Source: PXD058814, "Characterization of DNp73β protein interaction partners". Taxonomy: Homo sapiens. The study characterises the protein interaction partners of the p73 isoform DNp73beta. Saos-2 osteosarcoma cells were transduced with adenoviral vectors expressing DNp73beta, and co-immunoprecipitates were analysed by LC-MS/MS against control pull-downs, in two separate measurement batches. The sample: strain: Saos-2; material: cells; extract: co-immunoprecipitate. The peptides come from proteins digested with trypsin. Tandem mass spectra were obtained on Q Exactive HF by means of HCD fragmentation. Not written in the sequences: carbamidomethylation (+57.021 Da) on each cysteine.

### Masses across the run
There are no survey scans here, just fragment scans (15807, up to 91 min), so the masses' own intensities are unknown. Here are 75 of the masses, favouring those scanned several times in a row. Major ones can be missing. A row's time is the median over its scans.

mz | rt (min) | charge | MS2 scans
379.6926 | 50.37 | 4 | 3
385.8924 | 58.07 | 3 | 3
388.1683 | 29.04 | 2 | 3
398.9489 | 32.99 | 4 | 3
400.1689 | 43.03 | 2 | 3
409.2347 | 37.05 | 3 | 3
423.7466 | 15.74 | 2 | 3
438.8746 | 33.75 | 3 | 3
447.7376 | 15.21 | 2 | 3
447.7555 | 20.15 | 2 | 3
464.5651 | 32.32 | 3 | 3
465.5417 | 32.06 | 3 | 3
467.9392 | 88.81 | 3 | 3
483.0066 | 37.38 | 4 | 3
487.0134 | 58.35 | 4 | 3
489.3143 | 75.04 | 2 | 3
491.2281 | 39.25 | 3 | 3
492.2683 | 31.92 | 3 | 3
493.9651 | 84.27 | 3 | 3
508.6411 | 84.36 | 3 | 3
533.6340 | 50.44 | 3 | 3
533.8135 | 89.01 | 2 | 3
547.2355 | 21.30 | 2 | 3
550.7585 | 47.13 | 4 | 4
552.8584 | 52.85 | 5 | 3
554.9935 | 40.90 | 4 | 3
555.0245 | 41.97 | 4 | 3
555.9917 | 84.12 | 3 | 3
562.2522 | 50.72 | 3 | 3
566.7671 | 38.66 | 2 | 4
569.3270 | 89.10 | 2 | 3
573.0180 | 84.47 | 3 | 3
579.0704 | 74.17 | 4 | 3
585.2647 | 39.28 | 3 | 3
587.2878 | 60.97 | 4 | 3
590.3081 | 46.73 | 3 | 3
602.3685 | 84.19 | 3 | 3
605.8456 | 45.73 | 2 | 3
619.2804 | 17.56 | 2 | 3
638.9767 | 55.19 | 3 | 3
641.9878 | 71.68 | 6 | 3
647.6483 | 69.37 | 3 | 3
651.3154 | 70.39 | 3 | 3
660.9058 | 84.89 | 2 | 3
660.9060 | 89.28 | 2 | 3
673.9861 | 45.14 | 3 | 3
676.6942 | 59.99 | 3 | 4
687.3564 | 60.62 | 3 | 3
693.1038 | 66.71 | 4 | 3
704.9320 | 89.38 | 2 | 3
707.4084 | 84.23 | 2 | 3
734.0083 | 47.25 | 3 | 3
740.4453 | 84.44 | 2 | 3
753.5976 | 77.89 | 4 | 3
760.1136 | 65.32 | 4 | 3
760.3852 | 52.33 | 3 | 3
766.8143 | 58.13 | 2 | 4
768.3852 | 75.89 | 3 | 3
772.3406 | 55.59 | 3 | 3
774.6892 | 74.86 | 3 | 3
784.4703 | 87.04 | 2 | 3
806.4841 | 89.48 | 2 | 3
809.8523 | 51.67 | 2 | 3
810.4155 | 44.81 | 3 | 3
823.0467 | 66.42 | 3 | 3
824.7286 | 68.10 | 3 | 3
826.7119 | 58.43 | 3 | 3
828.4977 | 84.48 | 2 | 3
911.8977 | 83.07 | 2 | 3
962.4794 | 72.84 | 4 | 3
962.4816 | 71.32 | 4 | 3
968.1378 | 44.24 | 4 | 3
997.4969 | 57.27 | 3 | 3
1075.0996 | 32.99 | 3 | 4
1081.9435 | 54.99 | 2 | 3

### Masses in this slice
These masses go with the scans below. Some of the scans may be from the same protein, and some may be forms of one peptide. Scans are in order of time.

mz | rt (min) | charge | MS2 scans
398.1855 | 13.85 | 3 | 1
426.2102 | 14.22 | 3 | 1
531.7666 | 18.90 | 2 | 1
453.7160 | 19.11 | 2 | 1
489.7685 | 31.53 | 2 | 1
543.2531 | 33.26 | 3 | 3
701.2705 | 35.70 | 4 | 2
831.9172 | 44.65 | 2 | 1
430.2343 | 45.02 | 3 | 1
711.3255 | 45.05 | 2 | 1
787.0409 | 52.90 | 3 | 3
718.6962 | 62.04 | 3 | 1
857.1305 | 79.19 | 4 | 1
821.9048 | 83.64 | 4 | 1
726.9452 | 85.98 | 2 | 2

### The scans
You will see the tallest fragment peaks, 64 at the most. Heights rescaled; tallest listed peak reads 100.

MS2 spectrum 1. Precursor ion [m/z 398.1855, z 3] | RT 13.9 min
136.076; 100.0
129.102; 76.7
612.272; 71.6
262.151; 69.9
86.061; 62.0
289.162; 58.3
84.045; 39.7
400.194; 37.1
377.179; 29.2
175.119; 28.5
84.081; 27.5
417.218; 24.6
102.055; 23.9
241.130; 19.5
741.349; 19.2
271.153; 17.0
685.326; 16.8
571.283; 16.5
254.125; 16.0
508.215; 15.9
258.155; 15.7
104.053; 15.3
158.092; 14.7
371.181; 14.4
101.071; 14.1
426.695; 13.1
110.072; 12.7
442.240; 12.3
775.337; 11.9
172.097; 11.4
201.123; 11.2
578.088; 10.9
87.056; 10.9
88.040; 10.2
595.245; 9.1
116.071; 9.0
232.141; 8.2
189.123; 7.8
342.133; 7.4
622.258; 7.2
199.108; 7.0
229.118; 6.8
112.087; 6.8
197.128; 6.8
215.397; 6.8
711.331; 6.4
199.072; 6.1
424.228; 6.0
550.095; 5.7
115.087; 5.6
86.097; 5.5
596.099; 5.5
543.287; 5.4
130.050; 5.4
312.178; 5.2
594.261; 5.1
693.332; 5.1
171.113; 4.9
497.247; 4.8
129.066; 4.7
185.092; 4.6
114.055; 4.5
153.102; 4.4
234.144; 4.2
Sequence: TRPSENMDSR (secure, 99%)
Assigned peaks: 262.15: y2, 84.05: immonium E-H2O, 377.18: y3, 175.12: y1, 102.06: immonium E, 241.13: b2-NH3, 685.33: b6, 571.28: b5, 508.22: y4, 258.16: b2, 104.05: immonium M, 158.09: y1-NH3, 442.24: b4, 87.06: immonium N, 88.04: immonium D, 622.26: y5, 112.09: immonium R-NH3, 424.23: b4-H2O, 543.29: a5

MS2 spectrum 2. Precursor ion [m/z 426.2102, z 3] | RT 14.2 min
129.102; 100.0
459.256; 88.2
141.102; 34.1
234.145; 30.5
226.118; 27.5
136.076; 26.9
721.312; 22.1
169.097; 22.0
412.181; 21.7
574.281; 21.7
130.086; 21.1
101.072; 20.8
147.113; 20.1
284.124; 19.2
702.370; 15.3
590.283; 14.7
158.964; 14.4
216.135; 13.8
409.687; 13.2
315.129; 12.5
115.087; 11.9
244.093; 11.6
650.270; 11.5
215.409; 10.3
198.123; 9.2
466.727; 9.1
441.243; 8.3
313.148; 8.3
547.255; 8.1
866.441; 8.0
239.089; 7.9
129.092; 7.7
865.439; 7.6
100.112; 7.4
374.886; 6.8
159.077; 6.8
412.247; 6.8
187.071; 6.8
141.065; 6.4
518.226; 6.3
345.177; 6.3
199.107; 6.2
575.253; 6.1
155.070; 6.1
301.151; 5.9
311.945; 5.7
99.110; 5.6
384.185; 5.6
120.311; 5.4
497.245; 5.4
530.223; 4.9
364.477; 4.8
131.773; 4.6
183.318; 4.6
Sequence: PADQYKDPQSK (secure, 99%)
Assigned peaks: 129.10: y1-H2O, 459.26: y4, 141.10: a2, 234.15: y2, 226.12: int(PQ), 136.08: immonium Y, 169.10: b2, 412.18: b4, 574.28: y5, 130.09: y1-NH3, 101.07: immonium Q, 147.11: y1, 284.12: b3, 702.37: y6, 590.28: y10^2+, 216.14: y2-H2O, 409.69: b7^2+, 315.13: int(ADQ), 244.09: int(DQ), 198.12: int(PQ-CO), 441.24: y4-H2O, 313.15: int(PQS), 866.44: y7 iso1, 865.44: y7, 159.08: int(AD-CO), 187.07: int(AD), 345.18: y3-NH3, 384.19: a4

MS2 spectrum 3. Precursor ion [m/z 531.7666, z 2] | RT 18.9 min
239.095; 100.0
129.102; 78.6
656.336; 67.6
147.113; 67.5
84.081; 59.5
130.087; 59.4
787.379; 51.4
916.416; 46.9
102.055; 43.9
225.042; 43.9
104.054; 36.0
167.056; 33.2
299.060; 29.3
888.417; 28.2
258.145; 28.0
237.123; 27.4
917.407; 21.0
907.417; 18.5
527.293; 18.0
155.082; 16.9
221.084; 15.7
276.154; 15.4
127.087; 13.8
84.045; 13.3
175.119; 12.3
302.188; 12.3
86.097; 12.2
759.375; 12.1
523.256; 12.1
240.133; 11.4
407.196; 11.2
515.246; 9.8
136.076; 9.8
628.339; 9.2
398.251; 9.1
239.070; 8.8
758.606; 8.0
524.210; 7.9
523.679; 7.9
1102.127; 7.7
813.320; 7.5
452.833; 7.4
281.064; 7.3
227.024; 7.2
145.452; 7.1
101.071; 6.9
Sequence: RIQEEMEK (secure, 99%)
Assigned peaks: 129.10: y1-H2O, 656.34: b5, 147.11: y1, 84.08: immonium K-NH3, 130.09: y1-NH3, 787.38: b6, 916.42: b7, 102.06: immonium E, 104.05: immonium M, 888.42: y7-H2O, 258.15: y2-H2O, 527.29: b4, 276.15: y2, 84.05: immonium E-H2O, 86.10: immonium L/I, 523.26: precursor-NH3^2+, 407.20: y3, 628.34: a5, 398.25: b3, 101.07: immonium Q

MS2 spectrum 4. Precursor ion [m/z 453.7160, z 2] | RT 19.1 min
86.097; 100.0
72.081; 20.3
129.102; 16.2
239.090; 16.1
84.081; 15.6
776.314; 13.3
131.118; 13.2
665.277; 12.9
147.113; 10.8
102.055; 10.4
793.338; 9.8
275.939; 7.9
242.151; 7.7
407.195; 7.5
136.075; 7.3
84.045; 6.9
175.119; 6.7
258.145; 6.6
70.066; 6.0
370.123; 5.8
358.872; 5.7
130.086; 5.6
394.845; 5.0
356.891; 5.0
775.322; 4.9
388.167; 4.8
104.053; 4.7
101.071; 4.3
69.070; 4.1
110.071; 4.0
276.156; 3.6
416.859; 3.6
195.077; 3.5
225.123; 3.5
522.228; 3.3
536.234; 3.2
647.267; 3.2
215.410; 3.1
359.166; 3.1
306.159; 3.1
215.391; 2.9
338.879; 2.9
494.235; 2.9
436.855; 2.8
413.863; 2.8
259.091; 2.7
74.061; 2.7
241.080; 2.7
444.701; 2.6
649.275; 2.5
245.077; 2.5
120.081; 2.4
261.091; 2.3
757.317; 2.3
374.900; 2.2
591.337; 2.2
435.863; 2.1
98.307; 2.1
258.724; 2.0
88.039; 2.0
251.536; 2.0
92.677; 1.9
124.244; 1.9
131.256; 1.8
Compared with scan 3, this peptide measures about 156.10 Da lighter. Shared peaks include scan 3's y1, y2 and y3. Moved by the same mass: scan 3's b3 to 242.15 (b2 here).
Sequence: IQEEMEK (secure, 99%)
Assigned peaks: 86.10: immonium L/I, 129.10: y1-H2O, 84.08: immonium K-NH3, 776.31: y6-NH3, 665.28: y5, 147.11: y1, 102.06: immonium E, 793.34: y6, 242.15: b2, 407.20: y3, 84.05: immonium E-H2O, 258.15: y2-H2O, 130.09: y1-NH3, 775.32: y6-H2O, 388.17: y6-H2O^2+, 104.05: immonium M, 101.07: immonium Q, 276.16: y2, 225.12: b2-NH3, 536.23: y4, 647.27: y5-H2O, 259.09: int(EE), 241.08: int(EE-H2O), 444.70: precursor-H2O^2+, 261.09: int(EM)

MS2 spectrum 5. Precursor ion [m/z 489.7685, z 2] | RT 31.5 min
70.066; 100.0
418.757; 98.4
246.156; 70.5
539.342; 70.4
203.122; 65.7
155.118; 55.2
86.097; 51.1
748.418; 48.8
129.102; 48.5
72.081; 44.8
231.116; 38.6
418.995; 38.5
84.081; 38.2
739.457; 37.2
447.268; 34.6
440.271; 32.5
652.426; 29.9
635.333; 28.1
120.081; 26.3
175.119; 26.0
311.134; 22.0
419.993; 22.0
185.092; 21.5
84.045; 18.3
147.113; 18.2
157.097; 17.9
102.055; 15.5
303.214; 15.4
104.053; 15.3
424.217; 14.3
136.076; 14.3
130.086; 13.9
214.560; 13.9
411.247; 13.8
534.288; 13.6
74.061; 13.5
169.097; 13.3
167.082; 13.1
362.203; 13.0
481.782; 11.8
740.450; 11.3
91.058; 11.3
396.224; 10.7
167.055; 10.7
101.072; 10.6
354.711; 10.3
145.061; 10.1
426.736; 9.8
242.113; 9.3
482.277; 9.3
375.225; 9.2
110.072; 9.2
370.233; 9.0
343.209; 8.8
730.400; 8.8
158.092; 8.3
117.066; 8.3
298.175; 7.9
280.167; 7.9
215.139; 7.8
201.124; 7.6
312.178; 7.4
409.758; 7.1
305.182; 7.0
Sequence: VMLTTAGGTK (secure, 99%)
Assigned peaks: 203.12: a2, 86.10: immonium L/I, 748.42: y8, 129.10: y1-H2O, 72.08: immonium V, 231.12: b2, 84.08: immonium K-NH3, 635.33: y7, 147.11: y1, 104.05: immonium M, 130.09: y1-NH3, 534.29: y6, 74.06: immonium T, 362.20: y4, 305.18: y3

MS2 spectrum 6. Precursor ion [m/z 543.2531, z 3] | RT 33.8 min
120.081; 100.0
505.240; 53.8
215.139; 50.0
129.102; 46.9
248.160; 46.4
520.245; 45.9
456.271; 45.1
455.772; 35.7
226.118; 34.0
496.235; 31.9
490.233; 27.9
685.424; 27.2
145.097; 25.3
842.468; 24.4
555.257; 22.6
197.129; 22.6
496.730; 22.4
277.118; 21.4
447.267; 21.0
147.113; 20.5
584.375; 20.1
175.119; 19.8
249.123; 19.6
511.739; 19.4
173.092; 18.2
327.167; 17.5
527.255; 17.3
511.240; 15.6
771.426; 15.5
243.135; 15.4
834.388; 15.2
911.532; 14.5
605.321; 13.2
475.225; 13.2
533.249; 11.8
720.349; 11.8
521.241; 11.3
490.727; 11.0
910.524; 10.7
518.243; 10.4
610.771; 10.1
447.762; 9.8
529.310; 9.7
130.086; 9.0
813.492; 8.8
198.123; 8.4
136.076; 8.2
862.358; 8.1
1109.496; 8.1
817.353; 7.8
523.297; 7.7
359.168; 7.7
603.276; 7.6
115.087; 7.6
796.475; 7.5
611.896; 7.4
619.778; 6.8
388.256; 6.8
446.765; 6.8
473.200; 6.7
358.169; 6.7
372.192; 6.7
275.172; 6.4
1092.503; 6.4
Sequence: ELFESSTNN(+0.98)NKDTK (probable, 90%)
Assigned peaks: 120.08: immonium F, 215.14: a2, 129.10: y1-H2O, 248.16: y2, 555.26: y10^2+, 147.11: y1, 511.74: y9^2+, 173.09: y3-H2O^2+, 243.14: b2, 834.39: y7, 605.32: y5, 720.35: y6, 610.77: y11-H2O^2+, 130.09: y1-NH3, 1109.50: y10, 817.35: y7-NH3, 619.78: y11^2+, 473.20: int(N(+0.98)NKD), 358.17: int(N(+0.98)NK), 372.19: b3-H2O

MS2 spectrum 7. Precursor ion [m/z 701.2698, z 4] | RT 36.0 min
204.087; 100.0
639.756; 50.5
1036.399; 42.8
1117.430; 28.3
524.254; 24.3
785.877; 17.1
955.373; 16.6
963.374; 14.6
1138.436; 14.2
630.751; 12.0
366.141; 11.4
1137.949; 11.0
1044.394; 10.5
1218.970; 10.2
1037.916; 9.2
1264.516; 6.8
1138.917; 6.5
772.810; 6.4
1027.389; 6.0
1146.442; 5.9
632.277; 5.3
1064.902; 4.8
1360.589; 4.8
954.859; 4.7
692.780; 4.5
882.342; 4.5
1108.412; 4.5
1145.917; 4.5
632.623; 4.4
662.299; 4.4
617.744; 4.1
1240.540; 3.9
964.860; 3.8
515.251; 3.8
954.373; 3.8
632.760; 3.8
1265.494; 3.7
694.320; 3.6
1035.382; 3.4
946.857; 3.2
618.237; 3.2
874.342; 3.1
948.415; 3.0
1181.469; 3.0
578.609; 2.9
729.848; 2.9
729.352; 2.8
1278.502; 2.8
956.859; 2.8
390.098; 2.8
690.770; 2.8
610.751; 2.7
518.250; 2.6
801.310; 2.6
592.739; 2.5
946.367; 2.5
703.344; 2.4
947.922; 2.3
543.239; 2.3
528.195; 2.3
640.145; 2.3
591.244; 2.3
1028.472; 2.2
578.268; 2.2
Sequence: unidentified

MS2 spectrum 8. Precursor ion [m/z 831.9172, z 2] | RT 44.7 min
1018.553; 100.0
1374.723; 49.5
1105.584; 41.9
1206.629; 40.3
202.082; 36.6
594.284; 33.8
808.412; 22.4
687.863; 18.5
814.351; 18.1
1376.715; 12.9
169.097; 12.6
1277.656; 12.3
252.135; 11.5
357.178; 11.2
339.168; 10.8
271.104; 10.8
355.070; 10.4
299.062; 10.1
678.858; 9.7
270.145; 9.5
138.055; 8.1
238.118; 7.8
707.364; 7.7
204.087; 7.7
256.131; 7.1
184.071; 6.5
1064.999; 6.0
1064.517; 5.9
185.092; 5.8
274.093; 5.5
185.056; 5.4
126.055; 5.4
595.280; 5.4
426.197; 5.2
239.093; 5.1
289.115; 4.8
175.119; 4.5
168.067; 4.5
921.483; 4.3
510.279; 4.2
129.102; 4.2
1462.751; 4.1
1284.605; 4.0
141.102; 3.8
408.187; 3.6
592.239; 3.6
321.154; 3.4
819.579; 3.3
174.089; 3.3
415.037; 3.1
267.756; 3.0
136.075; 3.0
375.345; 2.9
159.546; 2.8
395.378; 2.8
Sequence: NSSPATSPITIGSSTSR (secure, 99%)
Assigned peaks: 1018.55: y10, 1374.72: y14, 1105.58: y11, 1206.63: y12, 202.08: b2, 594.28: y6, 808.41: y8, 687.86: y14^2+, 169.10: int(PA), 1277.66: y13, 252.14: int(PAT-H2O), 357.18: int(SPAT), 271.10: b3-H2O, 678.86: y14-H2O^2+, 270.15: int(PAT), 238.12: int(SPA-H2O), 707.36: y7, 256.13: int(SPA), 184.07: b2-H2O, 185.09: int(SP), 185.06: b2-NH3, 289.12: b3, 175.12: y1, 141.10: int(PA-CO), 174.09: a2

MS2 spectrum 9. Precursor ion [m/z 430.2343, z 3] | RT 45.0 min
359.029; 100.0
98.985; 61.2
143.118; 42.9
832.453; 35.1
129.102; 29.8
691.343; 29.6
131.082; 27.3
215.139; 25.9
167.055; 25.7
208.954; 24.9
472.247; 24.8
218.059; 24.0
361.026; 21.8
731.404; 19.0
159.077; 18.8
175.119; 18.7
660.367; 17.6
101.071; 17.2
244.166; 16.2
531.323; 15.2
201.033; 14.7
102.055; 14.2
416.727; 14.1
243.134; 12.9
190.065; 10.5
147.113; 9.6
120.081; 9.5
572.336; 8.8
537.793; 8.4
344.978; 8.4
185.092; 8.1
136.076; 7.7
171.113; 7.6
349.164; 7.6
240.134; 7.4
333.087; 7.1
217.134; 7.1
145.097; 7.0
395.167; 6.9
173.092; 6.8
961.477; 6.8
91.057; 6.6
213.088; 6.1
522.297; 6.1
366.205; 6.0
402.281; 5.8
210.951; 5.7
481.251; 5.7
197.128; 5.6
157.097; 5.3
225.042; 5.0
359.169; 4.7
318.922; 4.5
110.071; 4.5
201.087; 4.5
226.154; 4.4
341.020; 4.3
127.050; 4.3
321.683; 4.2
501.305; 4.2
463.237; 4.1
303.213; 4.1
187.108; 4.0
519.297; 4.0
Sequence: SASPFNLAEKPK (probable, 90%)
Assigned peaks: 129.10: y1-H2O, 131.08: a2, 159.08: b2, 244.17: y2, 102.06: immonium E, 147.11: y1, 120.08: immonium F, 572.34: y5, 522.30: y9^2+, 226.15: y2-H2O, 501.31: y4

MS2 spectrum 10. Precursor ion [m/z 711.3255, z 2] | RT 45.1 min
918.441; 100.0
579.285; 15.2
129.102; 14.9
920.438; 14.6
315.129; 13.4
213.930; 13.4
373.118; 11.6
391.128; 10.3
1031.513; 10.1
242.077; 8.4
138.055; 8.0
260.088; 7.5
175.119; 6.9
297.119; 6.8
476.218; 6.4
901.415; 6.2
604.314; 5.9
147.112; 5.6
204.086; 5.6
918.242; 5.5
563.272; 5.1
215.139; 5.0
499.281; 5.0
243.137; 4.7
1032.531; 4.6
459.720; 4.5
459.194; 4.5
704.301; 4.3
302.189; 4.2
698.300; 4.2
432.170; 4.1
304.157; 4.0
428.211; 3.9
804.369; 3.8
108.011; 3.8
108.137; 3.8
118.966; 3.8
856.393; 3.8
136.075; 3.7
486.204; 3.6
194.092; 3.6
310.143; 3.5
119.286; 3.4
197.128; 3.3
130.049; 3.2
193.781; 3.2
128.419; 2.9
Sequence: unknown

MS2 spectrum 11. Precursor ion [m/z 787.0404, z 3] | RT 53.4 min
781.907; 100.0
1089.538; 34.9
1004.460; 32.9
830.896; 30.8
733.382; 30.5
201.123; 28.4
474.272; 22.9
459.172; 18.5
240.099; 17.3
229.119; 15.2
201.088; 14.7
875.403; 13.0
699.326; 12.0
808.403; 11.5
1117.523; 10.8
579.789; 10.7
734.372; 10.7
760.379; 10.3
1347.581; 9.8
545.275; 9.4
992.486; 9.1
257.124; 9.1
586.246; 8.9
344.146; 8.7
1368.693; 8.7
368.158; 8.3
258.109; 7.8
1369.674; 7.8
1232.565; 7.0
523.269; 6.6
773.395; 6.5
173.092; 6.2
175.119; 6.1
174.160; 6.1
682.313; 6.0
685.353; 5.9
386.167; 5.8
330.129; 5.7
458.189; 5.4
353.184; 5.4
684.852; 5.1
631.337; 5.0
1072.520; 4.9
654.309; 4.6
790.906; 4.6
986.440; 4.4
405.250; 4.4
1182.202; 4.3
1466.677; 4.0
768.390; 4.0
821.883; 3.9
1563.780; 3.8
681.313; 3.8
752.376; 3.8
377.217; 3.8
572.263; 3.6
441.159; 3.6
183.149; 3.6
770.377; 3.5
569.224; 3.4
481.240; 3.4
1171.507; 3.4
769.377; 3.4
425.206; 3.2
Sequence: EAANEALARPRPHSDDYSTMK (probable, 90%)
Assigned peaks: 830.90: y14^2+, 201.09: b2, 699.33: b7, 808.40: b15^2+, 586.25: b6, 368.16: b4-H2O, 173.09: a2, 682.31: b7-NH3, 386.17: b4, 821.88: y14-H2O^2+, 681.31: b7-H2O, 770.38: b8, 569.22: b6-NH3

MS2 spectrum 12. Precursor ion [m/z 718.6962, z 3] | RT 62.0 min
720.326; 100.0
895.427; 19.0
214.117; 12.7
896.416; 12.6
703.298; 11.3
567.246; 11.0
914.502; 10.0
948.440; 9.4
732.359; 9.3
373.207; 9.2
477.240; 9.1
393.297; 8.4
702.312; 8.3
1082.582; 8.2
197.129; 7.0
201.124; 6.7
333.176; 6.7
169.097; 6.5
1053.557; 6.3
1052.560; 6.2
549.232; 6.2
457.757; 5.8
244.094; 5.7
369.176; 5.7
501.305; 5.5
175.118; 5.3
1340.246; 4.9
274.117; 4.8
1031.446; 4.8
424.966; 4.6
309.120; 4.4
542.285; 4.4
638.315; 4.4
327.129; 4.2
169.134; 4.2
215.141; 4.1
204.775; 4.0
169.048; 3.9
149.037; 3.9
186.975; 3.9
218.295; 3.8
Sequence: not identified

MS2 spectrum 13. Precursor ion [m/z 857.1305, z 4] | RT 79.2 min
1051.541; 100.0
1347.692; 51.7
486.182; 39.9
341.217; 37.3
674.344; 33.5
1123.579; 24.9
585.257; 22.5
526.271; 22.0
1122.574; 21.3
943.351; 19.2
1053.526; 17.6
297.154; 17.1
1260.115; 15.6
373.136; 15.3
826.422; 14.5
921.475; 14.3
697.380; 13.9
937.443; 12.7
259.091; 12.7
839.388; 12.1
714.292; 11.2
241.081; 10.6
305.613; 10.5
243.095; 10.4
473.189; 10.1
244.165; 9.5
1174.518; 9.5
Sequence: (+42.01)-AEQDVENDLLDYDEEEEPQAPQESTPAPPK (probable, 90%)
Assigned peaks: 1051.54: y10, 1347.69: y13, 486.18: b4, 341.22: y3, 674.34: y13^2+, 1123.58: y11 iso1, 585.26: b5, 526.27: y10^2+, 1122.57: y11, 943.35: b8, 297.15: int(PQA), 373.14: int(EQD), 826.42: y8, 697.38: y7, 259.09: int(EE), 714.29: b6, 241.08: int(EE-H2O), 243.10: b2, 244.17: y2

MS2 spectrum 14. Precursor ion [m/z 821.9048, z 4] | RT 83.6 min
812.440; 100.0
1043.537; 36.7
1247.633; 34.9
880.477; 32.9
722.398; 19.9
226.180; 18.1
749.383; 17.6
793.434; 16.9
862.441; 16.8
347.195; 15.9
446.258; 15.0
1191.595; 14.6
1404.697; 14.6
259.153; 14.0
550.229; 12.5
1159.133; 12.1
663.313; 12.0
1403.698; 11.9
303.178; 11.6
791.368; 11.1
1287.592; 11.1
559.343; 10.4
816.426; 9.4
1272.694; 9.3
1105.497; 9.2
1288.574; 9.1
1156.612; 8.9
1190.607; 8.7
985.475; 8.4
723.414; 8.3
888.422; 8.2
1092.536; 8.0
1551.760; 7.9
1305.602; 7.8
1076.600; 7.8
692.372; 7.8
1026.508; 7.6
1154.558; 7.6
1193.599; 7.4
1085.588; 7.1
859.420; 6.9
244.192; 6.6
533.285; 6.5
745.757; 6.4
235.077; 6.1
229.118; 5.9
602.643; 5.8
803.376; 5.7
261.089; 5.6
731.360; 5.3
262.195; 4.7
Sequence: AFMEALQAGADISMIGQFGVGFYSAYLVAEK (secure, 99%)
Assigned peaks: 1043.54: y9, 1247.63: y11, 880.48: y8, 722.40: y6, 793.43: y7, 347.20: y3, 446.26: y4, 1404.70: y13 iso1, 550.23: b5, 663.31: b6, 1403.70: y13, 791.37: b7, 1287.59: b13-H2O, 559.34: y5, 1105.50: b11, 1288.57: b13-NH3, 1190.61: y10, 1305.60: b13, 1026.51: y9-NH3, 859.42: y16-H2O^2+, 229.12: int(DI), 261.09: int(ME)

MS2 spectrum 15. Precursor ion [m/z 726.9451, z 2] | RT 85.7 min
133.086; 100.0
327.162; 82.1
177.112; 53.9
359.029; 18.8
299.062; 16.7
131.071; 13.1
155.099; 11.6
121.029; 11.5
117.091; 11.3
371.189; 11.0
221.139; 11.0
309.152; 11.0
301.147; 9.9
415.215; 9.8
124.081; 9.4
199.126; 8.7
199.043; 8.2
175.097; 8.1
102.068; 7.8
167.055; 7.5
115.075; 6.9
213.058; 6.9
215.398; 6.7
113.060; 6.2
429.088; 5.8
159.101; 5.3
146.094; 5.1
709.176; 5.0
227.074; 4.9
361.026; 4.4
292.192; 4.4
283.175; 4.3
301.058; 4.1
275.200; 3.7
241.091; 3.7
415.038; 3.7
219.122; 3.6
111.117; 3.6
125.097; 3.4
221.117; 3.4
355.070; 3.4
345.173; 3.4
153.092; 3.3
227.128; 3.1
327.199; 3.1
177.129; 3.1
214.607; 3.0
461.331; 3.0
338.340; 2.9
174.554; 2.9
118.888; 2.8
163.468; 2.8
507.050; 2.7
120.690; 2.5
Sequence: unidentified

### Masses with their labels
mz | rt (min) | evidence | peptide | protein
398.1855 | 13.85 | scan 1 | TRPSENMDSR | SIPA1L1
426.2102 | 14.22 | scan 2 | PADQYKDPQSK | MYO6
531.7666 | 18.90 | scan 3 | RIQEEMEK | MYO6
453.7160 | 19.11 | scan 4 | IQEEMEK | MYO6
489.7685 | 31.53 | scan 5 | VMLTTAGGTK | MYO6
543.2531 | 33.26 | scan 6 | ELFESSTNN(+0.98)NKDTK | MYO6
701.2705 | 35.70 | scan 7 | no label | -
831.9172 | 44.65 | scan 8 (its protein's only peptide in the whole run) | NSSPATSPITIGSSTSR | PPP1R12B (rests on one peptide)
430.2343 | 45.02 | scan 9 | SASPFNLAEKPK | ECPAS
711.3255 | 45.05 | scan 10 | no label | -
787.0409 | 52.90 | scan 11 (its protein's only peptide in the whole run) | EAANEALARPRPHSDDYSTMK | MYO16 (rests on one peptide)
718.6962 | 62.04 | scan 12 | no label | -
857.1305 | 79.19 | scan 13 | (+42.01)-AEQDVENDLLDYDEEEEPQAPQESTPAPPK | DDX39A
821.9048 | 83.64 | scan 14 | AFMEALQAGADISMIGQFGVGFYSAYLVAEK | HSP90AB1 (or a close relative)
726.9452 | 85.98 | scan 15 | no label | -

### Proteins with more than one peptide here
- Scans 2, 3, 4, 5 and 6: 5 peptides of Unconventional myosin-VI (MYO6, Q9UM54). These scans cover residues 394-403, 619-632, 928-935 and 1187-1197 of its 1294 residues.